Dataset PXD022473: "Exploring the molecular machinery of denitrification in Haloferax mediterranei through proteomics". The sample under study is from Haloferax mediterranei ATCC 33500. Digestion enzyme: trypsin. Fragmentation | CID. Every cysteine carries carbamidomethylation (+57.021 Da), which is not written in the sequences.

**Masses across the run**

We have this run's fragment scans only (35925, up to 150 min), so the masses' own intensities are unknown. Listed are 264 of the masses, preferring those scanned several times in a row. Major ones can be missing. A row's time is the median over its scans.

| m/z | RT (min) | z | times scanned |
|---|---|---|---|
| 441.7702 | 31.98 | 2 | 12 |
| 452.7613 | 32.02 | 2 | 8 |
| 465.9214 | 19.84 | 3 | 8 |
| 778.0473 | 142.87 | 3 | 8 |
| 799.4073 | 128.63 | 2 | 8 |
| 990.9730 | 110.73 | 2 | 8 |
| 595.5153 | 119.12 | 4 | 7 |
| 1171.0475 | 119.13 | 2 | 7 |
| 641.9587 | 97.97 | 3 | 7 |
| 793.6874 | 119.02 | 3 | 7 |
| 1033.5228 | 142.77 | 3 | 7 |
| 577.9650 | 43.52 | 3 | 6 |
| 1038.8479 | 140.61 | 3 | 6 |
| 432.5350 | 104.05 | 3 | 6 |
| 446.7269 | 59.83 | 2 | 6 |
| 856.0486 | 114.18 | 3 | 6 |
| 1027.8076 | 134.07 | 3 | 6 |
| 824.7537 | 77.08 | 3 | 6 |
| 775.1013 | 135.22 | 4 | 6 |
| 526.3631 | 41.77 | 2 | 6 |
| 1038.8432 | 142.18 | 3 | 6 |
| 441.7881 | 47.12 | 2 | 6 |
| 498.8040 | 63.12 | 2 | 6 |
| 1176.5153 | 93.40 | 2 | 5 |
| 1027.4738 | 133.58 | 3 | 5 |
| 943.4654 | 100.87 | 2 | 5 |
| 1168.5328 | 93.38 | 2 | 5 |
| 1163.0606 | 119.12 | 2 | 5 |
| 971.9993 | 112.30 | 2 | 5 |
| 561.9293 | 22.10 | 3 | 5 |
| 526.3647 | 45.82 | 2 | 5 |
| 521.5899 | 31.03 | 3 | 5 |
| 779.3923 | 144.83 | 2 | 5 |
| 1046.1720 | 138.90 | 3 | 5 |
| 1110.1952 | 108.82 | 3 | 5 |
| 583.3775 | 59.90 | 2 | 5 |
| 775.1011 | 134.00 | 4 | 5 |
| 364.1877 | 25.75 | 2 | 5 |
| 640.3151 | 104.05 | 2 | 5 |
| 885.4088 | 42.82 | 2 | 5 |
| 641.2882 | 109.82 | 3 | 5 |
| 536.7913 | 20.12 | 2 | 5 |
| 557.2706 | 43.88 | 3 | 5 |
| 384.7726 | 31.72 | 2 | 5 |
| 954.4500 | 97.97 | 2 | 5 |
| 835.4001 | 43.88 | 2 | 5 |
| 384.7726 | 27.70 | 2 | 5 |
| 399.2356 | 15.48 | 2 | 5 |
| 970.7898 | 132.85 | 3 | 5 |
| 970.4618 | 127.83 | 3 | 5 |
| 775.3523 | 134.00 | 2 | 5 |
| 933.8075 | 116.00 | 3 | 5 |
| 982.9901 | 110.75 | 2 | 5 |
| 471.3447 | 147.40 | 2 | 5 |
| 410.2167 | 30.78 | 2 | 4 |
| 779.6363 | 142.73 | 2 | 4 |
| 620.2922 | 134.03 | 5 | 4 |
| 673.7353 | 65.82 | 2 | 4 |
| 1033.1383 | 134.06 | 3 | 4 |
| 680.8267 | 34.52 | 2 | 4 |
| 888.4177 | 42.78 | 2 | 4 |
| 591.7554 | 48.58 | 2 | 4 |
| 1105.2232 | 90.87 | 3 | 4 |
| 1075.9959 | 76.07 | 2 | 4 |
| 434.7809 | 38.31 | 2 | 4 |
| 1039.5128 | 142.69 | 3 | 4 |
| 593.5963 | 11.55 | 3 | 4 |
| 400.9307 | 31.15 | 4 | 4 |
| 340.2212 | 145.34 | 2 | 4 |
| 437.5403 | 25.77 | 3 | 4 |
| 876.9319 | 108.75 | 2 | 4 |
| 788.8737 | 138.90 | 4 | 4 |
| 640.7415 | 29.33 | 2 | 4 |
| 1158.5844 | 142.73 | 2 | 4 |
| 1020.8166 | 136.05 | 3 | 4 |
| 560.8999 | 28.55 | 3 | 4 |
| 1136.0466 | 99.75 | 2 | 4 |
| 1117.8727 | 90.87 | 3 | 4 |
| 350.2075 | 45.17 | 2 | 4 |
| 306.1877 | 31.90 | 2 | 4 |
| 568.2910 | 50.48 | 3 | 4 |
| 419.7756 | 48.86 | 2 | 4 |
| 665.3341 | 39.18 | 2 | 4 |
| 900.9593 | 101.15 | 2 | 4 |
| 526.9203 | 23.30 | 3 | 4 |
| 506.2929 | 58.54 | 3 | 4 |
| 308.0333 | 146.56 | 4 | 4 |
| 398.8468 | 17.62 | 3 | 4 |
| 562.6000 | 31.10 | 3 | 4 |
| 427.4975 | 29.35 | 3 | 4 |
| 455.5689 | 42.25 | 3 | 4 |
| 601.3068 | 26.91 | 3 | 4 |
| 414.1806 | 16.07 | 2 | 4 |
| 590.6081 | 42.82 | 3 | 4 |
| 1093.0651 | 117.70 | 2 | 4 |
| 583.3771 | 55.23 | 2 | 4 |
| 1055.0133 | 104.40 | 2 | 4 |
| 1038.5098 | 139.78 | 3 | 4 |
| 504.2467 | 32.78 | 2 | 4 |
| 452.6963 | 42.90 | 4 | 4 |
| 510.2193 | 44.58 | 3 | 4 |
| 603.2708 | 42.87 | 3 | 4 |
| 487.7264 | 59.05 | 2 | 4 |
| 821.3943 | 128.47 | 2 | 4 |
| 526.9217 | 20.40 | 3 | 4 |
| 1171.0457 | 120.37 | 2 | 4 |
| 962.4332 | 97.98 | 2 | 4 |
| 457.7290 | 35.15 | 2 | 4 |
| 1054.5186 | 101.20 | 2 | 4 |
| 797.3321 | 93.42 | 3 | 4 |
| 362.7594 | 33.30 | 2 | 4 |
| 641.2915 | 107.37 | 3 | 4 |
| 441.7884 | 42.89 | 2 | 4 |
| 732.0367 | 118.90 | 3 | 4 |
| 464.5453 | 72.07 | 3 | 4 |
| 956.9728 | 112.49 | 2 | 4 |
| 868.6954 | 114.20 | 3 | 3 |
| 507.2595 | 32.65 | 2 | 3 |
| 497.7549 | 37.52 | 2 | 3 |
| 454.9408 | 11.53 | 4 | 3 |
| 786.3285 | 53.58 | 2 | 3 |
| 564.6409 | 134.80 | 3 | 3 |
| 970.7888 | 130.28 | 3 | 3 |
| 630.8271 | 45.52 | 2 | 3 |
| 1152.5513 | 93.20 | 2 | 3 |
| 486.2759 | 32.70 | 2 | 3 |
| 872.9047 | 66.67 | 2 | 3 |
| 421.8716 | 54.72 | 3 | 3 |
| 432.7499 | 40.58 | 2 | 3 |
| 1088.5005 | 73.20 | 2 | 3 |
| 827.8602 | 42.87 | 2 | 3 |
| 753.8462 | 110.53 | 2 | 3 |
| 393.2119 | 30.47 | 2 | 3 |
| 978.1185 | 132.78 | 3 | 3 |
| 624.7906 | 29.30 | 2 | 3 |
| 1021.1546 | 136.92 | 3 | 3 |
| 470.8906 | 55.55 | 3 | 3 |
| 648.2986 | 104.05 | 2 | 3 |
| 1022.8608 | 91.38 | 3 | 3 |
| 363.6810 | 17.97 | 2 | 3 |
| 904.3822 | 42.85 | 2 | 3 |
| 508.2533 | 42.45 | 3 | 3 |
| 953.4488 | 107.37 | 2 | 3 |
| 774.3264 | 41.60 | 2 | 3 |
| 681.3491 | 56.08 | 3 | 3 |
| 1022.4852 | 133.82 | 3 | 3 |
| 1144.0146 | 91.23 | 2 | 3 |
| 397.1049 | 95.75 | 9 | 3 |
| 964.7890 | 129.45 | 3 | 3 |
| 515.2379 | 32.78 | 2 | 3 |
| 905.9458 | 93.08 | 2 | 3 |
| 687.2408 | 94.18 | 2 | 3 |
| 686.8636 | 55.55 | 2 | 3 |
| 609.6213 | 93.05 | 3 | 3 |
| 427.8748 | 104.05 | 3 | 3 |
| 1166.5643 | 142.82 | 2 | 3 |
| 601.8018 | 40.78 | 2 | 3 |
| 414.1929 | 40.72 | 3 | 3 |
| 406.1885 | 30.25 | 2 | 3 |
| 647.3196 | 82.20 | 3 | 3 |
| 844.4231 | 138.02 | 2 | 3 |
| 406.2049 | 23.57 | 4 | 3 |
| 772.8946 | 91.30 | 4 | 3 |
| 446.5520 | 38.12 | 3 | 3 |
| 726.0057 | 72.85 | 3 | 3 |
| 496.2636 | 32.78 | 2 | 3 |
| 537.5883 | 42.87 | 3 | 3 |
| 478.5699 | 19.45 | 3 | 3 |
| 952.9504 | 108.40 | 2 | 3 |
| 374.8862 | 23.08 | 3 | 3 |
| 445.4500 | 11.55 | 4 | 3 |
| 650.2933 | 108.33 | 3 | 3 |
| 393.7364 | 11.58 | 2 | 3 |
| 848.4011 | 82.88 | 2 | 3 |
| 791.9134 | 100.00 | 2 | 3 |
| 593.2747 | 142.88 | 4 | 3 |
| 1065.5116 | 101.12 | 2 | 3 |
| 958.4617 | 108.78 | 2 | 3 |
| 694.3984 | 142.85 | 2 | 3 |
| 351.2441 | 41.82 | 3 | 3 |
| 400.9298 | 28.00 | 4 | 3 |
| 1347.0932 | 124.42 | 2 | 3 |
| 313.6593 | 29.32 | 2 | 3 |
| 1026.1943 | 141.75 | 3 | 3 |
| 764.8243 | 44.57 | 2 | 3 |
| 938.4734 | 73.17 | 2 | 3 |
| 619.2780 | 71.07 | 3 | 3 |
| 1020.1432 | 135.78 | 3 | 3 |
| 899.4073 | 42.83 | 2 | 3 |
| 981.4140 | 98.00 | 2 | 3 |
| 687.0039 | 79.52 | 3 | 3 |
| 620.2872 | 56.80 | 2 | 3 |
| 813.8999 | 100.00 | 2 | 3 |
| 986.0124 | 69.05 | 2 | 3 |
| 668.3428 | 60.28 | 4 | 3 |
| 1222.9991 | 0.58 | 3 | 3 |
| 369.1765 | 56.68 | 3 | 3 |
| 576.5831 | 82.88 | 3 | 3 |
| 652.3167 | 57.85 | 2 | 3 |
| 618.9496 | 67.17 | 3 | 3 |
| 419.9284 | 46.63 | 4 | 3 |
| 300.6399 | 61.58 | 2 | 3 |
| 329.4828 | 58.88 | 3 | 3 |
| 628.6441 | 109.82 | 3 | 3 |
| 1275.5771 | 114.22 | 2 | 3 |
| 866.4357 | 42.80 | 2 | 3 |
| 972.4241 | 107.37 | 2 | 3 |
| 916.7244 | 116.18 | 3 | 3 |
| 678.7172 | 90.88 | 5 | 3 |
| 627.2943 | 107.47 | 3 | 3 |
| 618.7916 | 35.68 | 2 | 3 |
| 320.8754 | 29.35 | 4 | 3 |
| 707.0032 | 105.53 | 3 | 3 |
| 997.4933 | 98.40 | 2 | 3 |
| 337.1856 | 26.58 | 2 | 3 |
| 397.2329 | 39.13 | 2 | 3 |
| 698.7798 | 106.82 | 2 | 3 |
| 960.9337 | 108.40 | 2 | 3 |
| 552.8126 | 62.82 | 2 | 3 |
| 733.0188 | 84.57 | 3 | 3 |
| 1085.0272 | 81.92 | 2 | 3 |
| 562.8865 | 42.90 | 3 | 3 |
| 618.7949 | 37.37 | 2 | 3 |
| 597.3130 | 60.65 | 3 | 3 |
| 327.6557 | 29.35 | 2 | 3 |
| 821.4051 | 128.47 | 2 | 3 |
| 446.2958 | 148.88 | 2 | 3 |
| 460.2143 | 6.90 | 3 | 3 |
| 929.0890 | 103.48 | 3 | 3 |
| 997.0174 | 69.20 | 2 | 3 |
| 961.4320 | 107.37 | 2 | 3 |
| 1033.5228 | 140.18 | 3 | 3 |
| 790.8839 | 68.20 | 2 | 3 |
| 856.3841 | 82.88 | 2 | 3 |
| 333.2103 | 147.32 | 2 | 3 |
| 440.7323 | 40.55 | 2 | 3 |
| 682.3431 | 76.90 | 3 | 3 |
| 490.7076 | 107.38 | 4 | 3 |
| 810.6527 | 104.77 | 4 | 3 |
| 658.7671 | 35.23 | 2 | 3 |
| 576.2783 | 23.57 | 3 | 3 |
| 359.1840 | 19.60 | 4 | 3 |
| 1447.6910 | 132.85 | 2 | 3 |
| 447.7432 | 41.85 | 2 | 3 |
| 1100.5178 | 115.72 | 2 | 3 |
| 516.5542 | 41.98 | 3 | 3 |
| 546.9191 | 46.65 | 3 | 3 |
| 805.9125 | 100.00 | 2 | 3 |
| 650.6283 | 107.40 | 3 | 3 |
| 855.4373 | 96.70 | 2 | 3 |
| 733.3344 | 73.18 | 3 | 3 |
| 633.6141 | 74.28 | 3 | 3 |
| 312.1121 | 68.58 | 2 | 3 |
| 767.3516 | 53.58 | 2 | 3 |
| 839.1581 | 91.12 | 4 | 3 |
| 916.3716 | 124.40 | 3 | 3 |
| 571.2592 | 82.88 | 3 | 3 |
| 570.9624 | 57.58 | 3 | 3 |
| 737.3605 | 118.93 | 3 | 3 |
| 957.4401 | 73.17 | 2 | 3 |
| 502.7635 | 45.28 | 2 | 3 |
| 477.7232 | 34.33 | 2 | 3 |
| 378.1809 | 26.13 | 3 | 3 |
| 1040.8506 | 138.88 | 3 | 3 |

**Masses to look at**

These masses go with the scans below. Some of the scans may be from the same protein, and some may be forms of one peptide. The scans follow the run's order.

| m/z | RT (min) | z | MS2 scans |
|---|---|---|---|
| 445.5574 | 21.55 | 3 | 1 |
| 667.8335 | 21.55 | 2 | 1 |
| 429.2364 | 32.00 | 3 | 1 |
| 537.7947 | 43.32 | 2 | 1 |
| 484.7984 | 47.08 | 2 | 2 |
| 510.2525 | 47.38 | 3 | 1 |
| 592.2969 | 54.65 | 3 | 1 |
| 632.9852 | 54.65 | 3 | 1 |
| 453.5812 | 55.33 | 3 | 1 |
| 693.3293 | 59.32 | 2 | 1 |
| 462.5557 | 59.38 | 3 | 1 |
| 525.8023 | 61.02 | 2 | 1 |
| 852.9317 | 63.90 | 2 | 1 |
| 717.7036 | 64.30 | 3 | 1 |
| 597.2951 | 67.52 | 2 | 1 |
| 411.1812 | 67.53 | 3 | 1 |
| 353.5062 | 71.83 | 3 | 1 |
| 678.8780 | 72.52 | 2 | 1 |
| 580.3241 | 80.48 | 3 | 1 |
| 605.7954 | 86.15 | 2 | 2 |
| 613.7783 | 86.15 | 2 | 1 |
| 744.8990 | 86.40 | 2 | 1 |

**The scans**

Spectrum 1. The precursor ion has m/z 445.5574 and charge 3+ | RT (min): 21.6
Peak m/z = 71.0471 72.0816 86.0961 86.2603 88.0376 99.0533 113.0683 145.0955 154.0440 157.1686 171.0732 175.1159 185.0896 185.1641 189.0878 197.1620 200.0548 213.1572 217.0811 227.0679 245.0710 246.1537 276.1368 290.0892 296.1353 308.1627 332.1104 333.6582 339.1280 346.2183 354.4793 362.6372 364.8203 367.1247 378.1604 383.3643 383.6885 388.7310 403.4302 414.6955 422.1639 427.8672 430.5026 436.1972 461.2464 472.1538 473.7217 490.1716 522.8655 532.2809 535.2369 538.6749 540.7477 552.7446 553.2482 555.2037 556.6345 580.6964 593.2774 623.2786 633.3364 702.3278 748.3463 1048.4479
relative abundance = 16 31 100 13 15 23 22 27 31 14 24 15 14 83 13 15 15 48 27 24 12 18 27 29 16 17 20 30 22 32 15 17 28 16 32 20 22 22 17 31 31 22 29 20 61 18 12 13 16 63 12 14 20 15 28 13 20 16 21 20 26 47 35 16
Suggested sequence: LVGTSEDTADK(carb)R, probability 90%
Explained peaks:
86.10 immonium L/I
185.16 a2
532.28 y4
461.25 y3
213.16 b2
702.33 b7
748.35 y6
346.22 y2
72.08 immonium V
553.25 y10-NH3^2
633.34 y5
308.16 y5-H2O^2
1048.45 y9-NH3
175.12 y1
552.74 y10-H2O^2
88.04 immonium D
473.72 y8-H2O^2

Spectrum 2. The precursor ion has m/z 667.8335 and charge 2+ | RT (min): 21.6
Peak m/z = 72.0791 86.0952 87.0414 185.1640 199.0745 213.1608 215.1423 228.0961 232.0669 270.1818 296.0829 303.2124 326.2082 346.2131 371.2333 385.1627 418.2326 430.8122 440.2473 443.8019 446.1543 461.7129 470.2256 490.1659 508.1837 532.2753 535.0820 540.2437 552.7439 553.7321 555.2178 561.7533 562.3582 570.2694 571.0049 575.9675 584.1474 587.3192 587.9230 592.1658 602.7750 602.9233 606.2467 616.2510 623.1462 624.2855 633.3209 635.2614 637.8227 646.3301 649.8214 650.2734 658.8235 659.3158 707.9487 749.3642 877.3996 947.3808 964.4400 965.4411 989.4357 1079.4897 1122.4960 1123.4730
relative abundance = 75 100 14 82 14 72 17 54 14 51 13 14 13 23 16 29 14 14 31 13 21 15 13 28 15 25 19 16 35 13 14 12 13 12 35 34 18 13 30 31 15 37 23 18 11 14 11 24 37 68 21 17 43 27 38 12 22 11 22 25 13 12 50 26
The same neutral mass as scan 1, at another charge and at about the same time. Shared peaks include scan 1's b2, y2, y4 and y5.
Suggested sequence: LVGTSEDTADK(carb)R, probability 90%
Explained peaks:
86.10 immonium L/I
185.16 a2
72.08 immonium V
213.16 b2
270.18 b3
1122.50 y10
658.82 precursor-H2O^2
552.74 y10-H2O^2
440.25 b5-H2O
659.32 precursor-NH3^2
532.28 y4
965.44 y8 isotope
346.21 y2
877.40 y7
964.44 y8
371.23 b4
602.78 y11-NH3^2
989.44 b10
561.75 y10^2
633.32 y5

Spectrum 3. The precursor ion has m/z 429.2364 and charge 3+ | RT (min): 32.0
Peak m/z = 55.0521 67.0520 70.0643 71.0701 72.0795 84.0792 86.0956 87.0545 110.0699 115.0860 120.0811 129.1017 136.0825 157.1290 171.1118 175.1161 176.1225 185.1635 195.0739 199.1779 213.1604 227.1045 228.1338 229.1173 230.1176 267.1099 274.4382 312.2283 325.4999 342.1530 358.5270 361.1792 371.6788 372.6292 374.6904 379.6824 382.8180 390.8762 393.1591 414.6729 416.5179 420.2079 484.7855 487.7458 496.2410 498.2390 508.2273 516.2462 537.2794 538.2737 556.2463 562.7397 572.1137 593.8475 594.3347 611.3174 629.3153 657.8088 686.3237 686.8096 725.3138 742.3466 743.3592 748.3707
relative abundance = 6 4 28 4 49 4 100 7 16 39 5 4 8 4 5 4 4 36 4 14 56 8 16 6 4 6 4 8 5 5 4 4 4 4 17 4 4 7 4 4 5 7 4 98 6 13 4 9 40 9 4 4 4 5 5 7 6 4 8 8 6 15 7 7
Suggested sequence: VLVPEHLHEGR, probability 90%
Explained peaks:
86.10 immonium L/I
487.75 y8^2
213.16 b2
72.08 immonium V
537.28 y9^2
185.16 a2
70.06 immonium P
374.69 y6^2
110.07 immonium H
498.24 y4
312.23 b3
611.32 y5
748.37 y6
361.18 y3
175.12 y1

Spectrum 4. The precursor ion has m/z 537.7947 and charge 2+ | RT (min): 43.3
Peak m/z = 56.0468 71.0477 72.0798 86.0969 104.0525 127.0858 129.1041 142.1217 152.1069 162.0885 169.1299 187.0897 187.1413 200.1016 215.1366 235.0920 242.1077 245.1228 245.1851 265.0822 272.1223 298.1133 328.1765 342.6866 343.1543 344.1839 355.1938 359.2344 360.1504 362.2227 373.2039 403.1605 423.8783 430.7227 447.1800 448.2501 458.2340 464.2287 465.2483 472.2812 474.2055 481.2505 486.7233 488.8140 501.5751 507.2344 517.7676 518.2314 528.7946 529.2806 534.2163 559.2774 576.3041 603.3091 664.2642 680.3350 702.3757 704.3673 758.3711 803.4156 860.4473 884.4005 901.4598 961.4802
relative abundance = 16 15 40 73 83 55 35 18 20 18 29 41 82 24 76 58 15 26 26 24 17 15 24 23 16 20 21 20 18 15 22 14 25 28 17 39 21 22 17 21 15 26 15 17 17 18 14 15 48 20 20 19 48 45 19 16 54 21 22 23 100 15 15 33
Suggested sequence: LTGTVEDALR, probability 99%
Explained peaks:
860.45 y8
187.14 a2
215.14 b2
86.10 immonium L/I
702.38 y6
528.79 precursor-H2O^2
603.31 y5
72.08 immonium V
961.48 y9
430.72 y8^2
481.25 y9^2
342.69 y6-H2O^2
803.42 y7
373.20 b4
355.19 b4-H2O
472.28 b5
359.23 y3
529.28 precursor-NH3^2

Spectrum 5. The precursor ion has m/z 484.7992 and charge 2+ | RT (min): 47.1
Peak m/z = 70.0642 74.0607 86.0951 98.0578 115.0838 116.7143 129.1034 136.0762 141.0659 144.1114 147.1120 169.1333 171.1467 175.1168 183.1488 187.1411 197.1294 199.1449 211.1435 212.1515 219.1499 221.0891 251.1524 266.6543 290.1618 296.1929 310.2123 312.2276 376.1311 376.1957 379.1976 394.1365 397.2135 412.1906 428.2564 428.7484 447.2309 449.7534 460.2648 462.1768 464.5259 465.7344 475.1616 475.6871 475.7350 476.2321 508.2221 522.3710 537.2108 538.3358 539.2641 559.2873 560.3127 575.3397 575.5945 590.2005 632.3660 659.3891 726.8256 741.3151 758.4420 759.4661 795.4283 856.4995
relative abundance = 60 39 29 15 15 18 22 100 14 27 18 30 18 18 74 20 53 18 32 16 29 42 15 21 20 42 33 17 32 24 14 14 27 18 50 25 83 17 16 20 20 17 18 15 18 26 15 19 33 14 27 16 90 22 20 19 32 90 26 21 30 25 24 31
Suggested sequence: LPVVIAGGSR, probability 99%
Explained peaks:
560.31 y6
659.39 y7
447.23 y5
183.15 a2
70.06 immonium P
428.26 y9^2
310.21 b3
211.14 b2
758.44 y8
86.10 immonium L/I
376.20 y4
522.37 b5
175.12 y1
312.23 internal VVI

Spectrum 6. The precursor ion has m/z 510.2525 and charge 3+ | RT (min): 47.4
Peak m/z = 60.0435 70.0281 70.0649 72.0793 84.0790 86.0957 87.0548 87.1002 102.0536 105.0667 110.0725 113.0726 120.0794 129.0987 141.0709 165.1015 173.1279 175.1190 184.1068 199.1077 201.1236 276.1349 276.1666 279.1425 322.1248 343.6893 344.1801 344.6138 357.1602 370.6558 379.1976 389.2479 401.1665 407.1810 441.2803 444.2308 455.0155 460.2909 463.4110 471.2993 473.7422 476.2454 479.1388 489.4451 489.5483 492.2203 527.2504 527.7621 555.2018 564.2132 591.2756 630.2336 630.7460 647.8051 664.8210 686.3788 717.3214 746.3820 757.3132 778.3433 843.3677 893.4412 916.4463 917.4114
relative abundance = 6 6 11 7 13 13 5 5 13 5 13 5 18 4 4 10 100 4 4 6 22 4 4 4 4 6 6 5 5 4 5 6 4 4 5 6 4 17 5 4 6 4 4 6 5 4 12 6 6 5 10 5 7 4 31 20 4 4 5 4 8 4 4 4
Suggested sequence: SIFQHDDPEAITR, probability 99%
Explained peaks:
173.13 a2
664.82 y11^2
201.12 b2
686.38 y6
120.08 immonium F
460.29 y4
102.05 immonium E
110.07 immonium H
86.10 immonium L/I
527.25 y9^2
70.06 immonium P
591.28 y10^2
843.37 b7
60.04 a1
343.69 y6^2
389.25 y3
175.12 y1
276.13 internal FQ
916.45 y8
276.17 y2
476.25 b4

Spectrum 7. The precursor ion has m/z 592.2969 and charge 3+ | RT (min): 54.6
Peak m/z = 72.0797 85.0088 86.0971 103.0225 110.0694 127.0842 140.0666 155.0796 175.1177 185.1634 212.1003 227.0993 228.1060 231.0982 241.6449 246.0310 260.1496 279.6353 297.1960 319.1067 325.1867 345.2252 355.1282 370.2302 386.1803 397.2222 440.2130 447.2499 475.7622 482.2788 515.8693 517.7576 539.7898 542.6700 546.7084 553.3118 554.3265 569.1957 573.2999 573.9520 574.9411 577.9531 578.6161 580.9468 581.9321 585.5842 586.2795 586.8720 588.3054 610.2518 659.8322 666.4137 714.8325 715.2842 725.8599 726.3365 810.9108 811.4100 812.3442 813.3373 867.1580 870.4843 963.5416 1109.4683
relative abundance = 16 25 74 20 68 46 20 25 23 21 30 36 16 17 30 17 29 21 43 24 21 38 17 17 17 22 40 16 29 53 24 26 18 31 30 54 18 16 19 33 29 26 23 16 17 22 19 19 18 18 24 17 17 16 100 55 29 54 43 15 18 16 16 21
Suggested sequence: GPGIDEQDPEALAHAVR, probability 99%
Explained peaks:
725.86 y13^2
86.10 immonium L/I
110.07 immonium H
811.41 y15^2 isotope
553.31 y5
482.28 y4
127.08 a2
812.34 b8
440.21 b5
345.23 y3
241.64 y4^2
212.10 b3
810.91 y15^2
155.08 b2
659.83 y12-NH3^2
175.12 y1
325.19 b4
1109.47 b11
539.79 y10^2
666.41 y6
72.08 immonium V
963.54 y9

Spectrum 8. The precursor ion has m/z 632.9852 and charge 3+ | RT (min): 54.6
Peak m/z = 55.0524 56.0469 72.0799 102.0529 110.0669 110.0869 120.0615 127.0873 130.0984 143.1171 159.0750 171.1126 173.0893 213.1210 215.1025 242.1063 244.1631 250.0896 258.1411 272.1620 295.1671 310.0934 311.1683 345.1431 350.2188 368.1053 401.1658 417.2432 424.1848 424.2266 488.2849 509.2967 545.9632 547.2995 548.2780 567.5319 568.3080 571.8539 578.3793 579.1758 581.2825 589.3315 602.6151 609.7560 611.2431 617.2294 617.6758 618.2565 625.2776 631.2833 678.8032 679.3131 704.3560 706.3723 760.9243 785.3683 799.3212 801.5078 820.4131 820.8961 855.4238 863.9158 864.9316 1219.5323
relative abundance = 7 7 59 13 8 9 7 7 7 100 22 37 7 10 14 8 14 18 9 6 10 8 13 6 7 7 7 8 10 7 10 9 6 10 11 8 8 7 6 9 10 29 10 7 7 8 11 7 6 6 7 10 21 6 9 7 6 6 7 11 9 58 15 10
Suggested sequence: AVSAVIHDDADVDTALER, probability 90%
Explained peaks:
143.12 a2
72.08 immonium V
863.92 y16^2
171.11 b2
589.33 y5
159.08 internal SA
704.36 y6
215.10 internal DV
311.17 b4-H2O
488.28 y4
295.17 y5^2
1219.53 y11
258.14 b3
417.24 y3
678.80 y12^2
820.41 y15^2
401.17 internal DADV
350.22 internal VIH

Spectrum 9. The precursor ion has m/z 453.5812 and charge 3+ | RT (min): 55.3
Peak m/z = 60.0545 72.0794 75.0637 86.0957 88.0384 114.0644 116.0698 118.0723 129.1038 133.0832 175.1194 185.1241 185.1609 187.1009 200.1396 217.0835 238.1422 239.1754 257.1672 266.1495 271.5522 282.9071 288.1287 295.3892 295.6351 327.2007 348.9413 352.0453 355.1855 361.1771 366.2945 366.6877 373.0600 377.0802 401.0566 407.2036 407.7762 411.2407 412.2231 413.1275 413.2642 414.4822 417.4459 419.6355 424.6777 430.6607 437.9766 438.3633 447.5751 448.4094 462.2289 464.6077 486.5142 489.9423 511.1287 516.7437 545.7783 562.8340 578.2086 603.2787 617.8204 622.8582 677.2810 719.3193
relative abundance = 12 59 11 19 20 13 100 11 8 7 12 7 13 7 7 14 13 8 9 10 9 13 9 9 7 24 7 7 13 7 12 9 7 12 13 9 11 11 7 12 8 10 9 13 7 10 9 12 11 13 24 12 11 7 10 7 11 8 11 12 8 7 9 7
Suggested sequence: LVNLATDAVTDAR, probability 90%
Explained peaks:
72.08 immonium V
327.20 b3
462.23 y4
88.04 immonium D
86.10 immonium L/I
175.12 y1
447.58 precursor-H2O^3
361.18 y3

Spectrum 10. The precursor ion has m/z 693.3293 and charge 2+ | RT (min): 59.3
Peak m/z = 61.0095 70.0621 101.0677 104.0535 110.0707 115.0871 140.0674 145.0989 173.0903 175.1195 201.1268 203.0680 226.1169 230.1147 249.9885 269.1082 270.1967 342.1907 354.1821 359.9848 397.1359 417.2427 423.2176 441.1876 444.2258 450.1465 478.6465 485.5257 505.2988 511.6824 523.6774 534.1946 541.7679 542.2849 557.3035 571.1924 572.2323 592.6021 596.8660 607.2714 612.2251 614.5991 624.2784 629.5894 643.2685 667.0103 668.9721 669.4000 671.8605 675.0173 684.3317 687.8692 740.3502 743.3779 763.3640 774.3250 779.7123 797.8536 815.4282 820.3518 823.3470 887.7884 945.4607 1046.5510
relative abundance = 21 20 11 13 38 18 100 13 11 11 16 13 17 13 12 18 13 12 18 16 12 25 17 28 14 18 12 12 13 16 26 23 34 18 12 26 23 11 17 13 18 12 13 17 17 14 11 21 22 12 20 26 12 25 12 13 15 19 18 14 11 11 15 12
Suggested sequence: TAMHMAWLGPDR, probability 99%
Explained peaks:
110.07 immonium H
541.77 y9^2
441.19 b4
743.38 y6
572.23 b5
70.06 immonium P
684.33 precursor-H2O^2
643.27 b6
945.46 y8
444.23 y4
145.10 a2
104.05 immonium M
557.30 y5
175.12 y1
173.09 b2

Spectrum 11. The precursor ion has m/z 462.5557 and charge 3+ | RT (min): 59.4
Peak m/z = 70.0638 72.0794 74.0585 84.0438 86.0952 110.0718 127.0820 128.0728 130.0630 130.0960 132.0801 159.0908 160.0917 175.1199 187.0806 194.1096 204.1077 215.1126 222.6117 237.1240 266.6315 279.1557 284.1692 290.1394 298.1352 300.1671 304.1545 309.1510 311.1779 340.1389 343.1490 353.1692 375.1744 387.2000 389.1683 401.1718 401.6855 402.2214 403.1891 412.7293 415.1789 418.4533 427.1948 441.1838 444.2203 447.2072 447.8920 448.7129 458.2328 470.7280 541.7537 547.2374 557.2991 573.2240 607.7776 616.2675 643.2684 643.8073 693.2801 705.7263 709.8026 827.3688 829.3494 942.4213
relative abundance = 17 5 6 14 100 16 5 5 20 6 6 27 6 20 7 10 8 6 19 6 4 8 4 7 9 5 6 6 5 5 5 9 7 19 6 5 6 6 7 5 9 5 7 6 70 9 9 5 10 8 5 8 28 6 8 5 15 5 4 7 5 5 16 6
Same neutral mass as scan 10, in a different charge state and at about the same time. Shared peaks include that scan's b4, b6, y1, y4 and y5.
Suggested sequence: TAMHMAWLGPDR, probability 99%
Explained peaks:
86.10 immonium L/I
444.22 y4
557.30 y5
159.09 immonium W
175.12 y1
387.20 y3
222.61 y4^2
70.06 immonium P
110.07 immonium H
829.35 b7
643.27 b6
415.18 b7^2
279.16 y5^2
427.19 y4-NH3
942.42 b8
441.18 b4
541.75 y9^2

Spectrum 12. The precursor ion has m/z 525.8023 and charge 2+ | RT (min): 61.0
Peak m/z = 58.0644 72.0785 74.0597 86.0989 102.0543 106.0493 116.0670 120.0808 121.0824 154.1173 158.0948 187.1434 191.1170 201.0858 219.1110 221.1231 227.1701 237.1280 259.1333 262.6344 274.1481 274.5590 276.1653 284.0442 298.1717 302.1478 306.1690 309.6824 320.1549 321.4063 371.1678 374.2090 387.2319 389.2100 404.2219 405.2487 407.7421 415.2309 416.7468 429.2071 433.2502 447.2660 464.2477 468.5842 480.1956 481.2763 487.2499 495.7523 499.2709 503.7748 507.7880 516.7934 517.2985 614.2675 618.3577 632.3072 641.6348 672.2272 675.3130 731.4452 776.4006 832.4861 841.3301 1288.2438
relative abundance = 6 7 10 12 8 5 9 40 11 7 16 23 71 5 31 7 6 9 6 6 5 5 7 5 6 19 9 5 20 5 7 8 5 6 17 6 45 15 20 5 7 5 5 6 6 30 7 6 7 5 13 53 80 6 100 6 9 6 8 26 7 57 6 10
Suggested sequence: AFTLTLQTR, probability 98%
Explained peaks:
618.36 y5
191.12 a2
832.49 y7
516.79 precursor-H2O^2
407.74 y7-H2O^2
120.08 immonium F
219.11 b2
481.28 y8-H2O^2
731.45 y6
416.75 y7^2
320.15 b3
302.15 b3-H2O
404.22 y3
158.09 y1-NH3
415.23 b4-H2O
86.10 immonium L/I
121.08 immonium F isotope
74.06 immonium T
276.17 y2
433.25 b4
405.25 a4
309.68 y5^2

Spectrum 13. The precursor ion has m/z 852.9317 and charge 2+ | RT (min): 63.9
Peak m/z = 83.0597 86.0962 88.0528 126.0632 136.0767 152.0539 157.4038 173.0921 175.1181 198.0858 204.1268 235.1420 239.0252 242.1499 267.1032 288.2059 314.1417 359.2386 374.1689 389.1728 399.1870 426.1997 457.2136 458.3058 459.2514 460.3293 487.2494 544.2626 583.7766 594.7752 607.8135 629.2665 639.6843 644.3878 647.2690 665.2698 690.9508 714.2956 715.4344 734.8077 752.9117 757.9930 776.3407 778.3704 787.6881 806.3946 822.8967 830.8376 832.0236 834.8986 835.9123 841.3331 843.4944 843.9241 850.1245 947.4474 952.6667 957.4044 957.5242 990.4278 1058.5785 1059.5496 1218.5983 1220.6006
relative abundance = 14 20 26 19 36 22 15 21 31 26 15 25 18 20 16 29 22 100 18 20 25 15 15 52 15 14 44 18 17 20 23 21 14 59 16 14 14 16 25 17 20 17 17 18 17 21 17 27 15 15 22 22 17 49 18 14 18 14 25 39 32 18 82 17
Suggested sequence: ATSNICTNQAWVALR, probability 99%
Explained peaks:
359.24 y3
1218.60 y10
644.39 y5
458.31 y4
843.92 precursor-H2O^2
487.25 b5
990.43 b9
1058.58 y9
175.12 y1
288.21 y2
715.43 y6
957.52 y8
173.09 b2
629.27 b6-H2O
86.10 immonium L/I
374.17 b4
843.49 y7
647.27 b6
459.25 a5

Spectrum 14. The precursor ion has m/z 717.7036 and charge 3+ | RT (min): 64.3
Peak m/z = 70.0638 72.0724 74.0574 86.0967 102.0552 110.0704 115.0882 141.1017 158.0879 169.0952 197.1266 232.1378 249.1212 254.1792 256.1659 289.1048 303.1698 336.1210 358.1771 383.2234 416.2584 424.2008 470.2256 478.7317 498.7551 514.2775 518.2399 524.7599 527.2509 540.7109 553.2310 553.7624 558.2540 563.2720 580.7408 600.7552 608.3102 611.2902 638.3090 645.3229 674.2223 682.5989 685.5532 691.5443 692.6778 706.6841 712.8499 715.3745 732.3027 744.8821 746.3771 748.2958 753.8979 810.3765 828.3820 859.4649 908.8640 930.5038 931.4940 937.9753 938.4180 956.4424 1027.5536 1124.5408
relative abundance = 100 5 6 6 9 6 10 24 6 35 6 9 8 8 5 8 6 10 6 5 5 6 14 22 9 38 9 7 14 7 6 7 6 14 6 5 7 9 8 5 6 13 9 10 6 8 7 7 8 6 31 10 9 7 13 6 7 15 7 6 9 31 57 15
Suggested sequence: EFVVHTDQPAPAITNDLAGR, probability 99%
Explained peaks:
70.06 immonium P
1027.55 y10
514.28 y10^2
169.10 internal PA
956.44 b8
746.38 y7
141.10 internal PA-CO
478.73 b8^2
930.50 y9
1124.54 b10
527.25 b9^2
828.38 b7
518.24 b9-H2O^2
938.42 b8-H2O
611.29 b11^2
102.06 a1
753.90 b14^2
232.14 y2
638.31 b12-NH3^2
249.12 a2
553.76 b10-H2O^2
810.38 b7-H2O
86.10 immonium L/I
859.46 y8
937.98 y18^2
744.88 b14-H2O^2
110.07 immonium H
358.18 b3-H2O
416.26 y4
645.32 y6

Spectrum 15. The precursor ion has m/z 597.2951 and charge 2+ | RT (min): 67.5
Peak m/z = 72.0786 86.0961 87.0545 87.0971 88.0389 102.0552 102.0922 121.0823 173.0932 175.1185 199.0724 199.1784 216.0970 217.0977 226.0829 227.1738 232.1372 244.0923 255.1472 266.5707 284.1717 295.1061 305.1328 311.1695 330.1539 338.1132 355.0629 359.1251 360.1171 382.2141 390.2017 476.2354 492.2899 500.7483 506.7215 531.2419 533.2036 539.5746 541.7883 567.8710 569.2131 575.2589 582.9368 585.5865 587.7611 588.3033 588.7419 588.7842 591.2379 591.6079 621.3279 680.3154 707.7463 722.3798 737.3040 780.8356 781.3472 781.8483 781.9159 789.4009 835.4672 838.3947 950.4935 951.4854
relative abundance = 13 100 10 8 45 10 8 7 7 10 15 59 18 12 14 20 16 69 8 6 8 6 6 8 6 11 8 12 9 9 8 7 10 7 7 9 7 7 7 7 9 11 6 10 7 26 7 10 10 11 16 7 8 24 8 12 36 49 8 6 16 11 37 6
Suggested sequence: NEDLTEFLGR, probability 99%
Explained peaks:
86.10 immonium L/I
244.09 b2
88.04 immonium D
950.49 y8
722.38 y6
216.10 a2
835.47 y7
232.14 y2
621.33 y5
226.08 b2-H2O
359.13 b3
492.29 y4
588.78 precursor-NH3^2
102.06 immonium E
175.12 y1
87.05 a1
390.20 internal EFL
311.17 y5^2

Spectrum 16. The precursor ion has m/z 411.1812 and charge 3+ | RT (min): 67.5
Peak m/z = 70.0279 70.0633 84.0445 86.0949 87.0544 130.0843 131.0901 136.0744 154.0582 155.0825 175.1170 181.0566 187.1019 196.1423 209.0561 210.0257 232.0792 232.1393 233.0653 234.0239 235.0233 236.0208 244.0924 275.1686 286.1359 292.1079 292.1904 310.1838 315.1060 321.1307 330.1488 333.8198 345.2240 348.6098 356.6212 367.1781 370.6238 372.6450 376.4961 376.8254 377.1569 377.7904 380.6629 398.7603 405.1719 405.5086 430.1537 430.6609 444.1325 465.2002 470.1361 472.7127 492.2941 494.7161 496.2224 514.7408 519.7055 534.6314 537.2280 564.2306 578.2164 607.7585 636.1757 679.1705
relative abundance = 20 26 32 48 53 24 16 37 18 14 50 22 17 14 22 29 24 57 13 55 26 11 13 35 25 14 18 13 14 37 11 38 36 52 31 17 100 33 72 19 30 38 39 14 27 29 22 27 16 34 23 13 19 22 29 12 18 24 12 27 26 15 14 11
Against scan 15, this peptide measures about 37.95 Da heavier. Recurring here: that scan's b2, y1, y2 and y4. Shifted by that mass, divided by the ion's charge: scan 15's y5^2 to 330.15.
Suggested sequence: NEDLTEFLGR, carrying a calcium ion in place of two protons (+37.947 Da) at an undetermined site, probability 90%
Explained peaks:
232.14 y2
87.05 a1
175.12 y1
86.09 immonium L/I
380.66 y6^2
345.22 y3
84.04 immonium E-H2O
405.51 precursor-NH3^3
405.17 precursor-H2O^3
494.72 y8^2
492.29 y4
244.09 b2
330.15 y5^2

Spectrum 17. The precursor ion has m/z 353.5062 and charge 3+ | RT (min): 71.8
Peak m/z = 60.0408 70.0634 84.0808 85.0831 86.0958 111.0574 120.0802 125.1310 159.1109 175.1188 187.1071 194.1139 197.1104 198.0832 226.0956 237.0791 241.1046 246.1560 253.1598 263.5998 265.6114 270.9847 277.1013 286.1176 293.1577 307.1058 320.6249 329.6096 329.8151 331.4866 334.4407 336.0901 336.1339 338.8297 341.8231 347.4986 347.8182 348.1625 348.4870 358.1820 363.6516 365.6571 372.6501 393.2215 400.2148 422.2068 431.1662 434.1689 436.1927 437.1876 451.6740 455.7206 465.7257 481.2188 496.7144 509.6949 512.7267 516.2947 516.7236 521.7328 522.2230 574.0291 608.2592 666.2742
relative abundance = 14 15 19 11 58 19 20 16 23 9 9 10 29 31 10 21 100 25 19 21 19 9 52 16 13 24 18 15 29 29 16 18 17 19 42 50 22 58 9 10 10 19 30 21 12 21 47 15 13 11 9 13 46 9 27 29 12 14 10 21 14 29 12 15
Suggested sequence: QSLADLFAR plus a potassium ion in place of a proton (+37.956 Da), site not determined, probability 35%
Explained peaks:
86.10 immonium L/I
347.50 precursor-H2O^3
465.73 y8^2
198.08 b2-H2O
246.16 y2
393.22 y3
422.21 y7^2
120.08 immonium F
666.27 b6
400.21 b4
175.12 y1

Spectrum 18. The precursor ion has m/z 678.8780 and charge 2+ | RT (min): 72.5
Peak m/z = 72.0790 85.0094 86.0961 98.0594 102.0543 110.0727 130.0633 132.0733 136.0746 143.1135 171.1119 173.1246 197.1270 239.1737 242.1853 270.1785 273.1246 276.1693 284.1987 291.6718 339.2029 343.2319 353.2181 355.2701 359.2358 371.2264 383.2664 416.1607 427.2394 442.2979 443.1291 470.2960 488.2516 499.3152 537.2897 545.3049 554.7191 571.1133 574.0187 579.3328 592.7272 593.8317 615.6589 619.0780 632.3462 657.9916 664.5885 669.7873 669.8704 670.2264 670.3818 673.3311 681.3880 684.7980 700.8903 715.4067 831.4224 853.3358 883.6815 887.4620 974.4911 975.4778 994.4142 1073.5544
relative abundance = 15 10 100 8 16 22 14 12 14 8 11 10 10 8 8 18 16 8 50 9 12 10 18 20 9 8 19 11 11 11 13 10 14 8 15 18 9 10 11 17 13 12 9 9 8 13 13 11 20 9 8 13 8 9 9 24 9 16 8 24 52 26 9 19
Suggested sequence: LGLVSGDGLGEALR, probability 99%
Explained peaks:
86.10 immonium L/I
974.49 y10
284.20 b3
715.41 y7
887.46 y9
355.27 a4
669.87 precursor-H2O^2
1073.55 y11
383.27 b4
545.30 y5
102.05 immonium E
72.08 immonium V
537.29 y11^2
593.83 y12^2
171.11 b2
470.30 b5
359.24 y3

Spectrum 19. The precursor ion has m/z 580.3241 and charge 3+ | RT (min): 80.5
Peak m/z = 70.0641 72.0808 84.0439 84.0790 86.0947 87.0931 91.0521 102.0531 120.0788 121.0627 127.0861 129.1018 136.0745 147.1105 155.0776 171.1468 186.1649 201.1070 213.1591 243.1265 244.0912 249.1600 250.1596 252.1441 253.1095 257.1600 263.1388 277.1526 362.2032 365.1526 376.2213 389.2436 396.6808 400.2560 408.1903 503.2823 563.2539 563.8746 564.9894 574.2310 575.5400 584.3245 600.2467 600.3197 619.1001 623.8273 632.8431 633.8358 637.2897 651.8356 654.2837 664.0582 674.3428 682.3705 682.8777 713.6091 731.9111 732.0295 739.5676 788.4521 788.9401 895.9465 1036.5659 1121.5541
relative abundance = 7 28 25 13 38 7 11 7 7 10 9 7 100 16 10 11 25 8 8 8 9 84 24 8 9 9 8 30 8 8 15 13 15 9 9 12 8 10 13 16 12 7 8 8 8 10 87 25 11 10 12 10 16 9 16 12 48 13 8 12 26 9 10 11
Suggested sequence: YLVVPMDHGITLGPVK, probability 99%
Explained peaks:
136.07 immonium Y
632.84 y12^2
249.16 a2
731.91 y14^2
86.09 immonium L/I
277.15 b2
72.08 immonium V
147.11 y1
376.22 b3
788.45 y15^2
1036.57 y10
623.83 y12-H2O^2
400.26 y4
682.37 y13^2
213.16 internal LV
584.32 y11^2
70.06 immonium P
129.10 y1-H2O

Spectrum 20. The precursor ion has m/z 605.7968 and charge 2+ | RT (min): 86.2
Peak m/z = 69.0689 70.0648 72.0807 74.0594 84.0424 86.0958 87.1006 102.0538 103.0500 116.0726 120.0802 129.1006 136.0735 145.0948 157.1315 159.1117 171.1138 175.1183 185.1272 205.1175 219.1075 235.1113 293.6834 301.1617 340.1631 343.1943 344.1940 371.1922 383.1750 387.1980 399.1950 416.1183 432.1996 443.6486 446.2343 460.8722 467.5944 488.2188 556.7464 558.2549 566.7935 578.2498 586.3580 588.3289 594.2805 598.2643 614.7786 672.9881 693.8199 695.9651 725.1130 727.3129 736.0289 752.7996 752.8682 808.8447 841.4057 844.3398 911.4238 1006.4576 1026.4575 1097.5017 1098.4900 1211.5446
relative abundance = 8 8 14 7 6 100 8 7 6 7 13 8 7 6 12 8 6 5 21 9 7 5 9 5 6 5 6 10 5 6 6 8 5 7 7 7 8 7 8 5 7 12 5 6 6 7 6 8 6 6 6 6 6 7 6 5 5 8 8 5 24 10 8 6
Suggested sequence: IADALEELESV and a sodium ion in place of a proton (+21.982 Da), position not fixed by the fragments, probability 90%
Explained peaks:
86.10 immonium L/I
1026.46 y9
185.13 b2
72.08 immonium V
157.13 a2
1097.50 y10
371.19 b4
205.12 y2
911.42 y8
87.10 immonium L/I isotope
598.26 y5
102.05 immonium E
727.31 y6
343.19 a4
1006.46 b9

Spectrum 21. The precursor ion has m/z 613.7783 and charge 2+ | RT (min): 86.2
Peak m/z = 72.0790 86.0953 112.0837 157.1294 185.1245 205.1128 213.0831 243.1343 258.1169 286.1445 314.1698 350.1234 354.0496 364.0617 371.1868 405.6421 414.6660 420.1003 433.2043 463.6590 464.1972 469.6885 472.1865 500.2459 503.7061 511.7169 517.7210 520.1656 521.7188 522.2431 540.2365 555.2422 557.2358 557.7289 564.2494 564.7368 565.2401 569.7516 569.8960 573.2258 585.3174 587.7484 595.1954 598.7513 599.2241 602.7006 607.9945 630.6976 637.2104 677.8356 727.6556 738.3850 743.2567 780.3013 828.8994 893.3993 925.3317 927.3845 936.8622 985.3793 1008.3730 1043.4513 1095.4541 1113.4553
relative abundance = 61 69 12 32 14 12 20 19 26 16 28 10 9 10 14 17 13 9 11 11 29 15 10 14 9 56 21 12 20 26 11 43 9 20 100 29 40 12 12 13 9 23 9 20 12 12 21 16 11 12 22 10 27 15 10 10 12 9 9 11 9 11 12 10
Relative to scan 20, this peptide measures about 15.96 Da heavier. The peaks in common include that scan's b2, b4 and y2. Moved by the same mass: that scan's y8 to 927.38, y10 to 1113.46.
Suggested sequence: IADALEELESV, carrying a calcium ion in place of two protons (+37.947 Da) at an undetermined site, probability 75%
Explained peaks:
86.10 immonium L/I
72.08 immonium V
157.13 a2
743.26 y6
780.30 b7
371.19 b4
185.12 b2
205.11 y2
1095.45 y10-H2O
1113.46 y10
893.40 b8
927.38 y8

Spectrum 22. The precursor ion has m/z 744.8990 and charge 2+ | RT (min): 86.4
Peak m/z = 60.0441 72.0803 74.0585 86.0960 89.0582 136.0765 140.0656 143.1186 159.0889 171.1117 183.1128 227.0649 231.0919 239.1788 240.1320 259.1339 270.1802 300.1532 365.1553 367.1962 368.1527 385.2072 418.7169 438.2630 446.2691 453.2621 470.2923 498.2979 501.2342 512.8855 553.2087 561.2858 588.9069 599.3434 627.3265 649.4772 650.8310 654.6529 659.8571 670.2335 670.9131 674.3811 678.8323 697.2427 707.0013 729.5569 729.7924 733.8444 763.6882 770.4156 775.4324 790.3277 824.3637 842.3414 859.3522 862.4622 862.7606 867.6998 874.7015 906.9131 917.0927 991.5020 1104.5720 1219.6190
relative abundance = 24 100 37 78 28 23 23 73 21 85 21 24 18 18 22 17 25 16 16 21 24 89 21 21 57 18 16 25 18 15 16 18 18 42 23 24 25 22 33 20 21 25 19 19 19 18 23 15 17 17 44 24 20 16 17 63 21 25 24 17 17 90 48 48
Suggested sequence: GLVDIESTIDGITR, probability 99%
Explained peaks:
72.08 immonium V
991.50 y9
385.21 b4
171.11 b2
86.10 immonium L/I
143.12 a2
862.46 y8
446.27 y4
1104.57 y10
1219.62 y11
775.43 y7
74.06 immonium T
659.86 y12^2
270.18 b3
674.38 y6
650.83 y12-H2O^2
498.30 b5
60.04 immonium S
627.33 b6
367.20 b4-H2O
470.29 a5

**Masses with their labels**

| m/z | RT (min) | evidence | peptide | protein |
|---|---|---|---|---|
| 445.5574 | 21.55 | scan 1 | LVGTSEDTADK(carb)R | gcvP1 |
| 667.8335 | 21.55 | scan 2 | LVGTSEDTADK(carb)R | gcvP1 |
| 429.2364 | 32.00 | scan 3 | VLVPEHLHEGR | gcvP1 |
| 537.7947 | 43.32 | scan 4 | LTGTVEDALR | fbaB |
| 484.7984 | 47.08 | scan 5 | LPVVIAGGSR | fbaB |
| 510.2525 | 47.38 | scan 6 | SIFQHDDPEAITR | fbaB |
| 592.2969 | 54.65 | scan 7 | GPGIDEQDPEALAHAVR | fbaB |
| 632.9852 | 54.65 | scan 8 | AVSAVIHDDADVDTALER | fbaB |
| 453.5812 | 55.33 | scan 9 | LVNLATDAVTDAR | gcvP1 |
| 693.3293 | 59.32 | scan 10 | TAMHMAWLGPDR | gcvP1 |
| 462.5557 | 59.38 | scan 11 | TAMHMAWLGPDR | gcvP1 |
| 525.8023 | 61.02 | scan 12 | AFTLTLQTR | gcvP1 |
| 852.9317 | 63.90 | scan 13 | ATSNICTNQAWVALR | gcvP1 |
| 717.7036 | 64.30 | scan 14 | EFVVHTDQPAPAITNDLAGR | gcvP1 |
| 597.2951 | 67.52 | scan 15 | NEDLTEFLGR | gcvP1 |
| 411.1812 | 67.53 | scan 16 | NEDLTEFLGR + a calcium ion in place of two protons (+37.947 Da) (site open) | gcvP1 |
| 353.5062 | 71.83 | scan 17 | QSLADLFAR + a potassium ion in place of a proton (+37.956 Da) (site open) (only a guess) | gcvP1, if the peptide is right |
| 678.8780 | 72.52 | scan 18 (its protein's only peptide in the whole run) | LGLVSGDGLGEALR | Mn transporter (M0IKL1) (rests on one peptide) |
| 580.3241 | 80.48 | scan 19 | YLVVPMDHGITLGPVK | fbaB |
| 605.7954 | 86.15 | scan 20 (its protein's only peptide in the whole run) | IADALEELESV with a sodium ion in place of a proton (+21.982 Da); the site is not settled | Preprotein translocase subunit TatA (I3R2F6) (rests on one peptide) |
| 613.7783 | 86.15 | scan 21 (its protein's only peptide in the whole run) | IADALEELESV and a calcium ion in place of two protons (+37.947 Da), position not fixed by the fragments (uncertain) | Preprotein translocase subunit TatA (I3R2F6), if the peptide is right (rests on one peptide) |
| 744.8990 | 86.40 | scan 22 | GLVDIESTIDGITR | fbaB |

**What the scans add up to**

- Scans 1, 2, 3, 9, 10, 11, 12, 13, 14, 15 and 16: 8 peptides of Glycine dehydrogenase (gcvP1, I3R783). These scans cover residues 70-79, 164-174, 301-321, 330-369 and 393-412 of its 447 residues. Scan 17 may belong here too.
- Scans 4, 5, 6, 7, 8, 19 and 22: 7 peptides of 2-amino-3,7-dideoxy-D-threo-hept-6-ulosonate synthase (fbaB, I3R2L2). These scans cover residues 20-49, 93-102, 148-164, 194-203 and 229-259 of its 266 residues.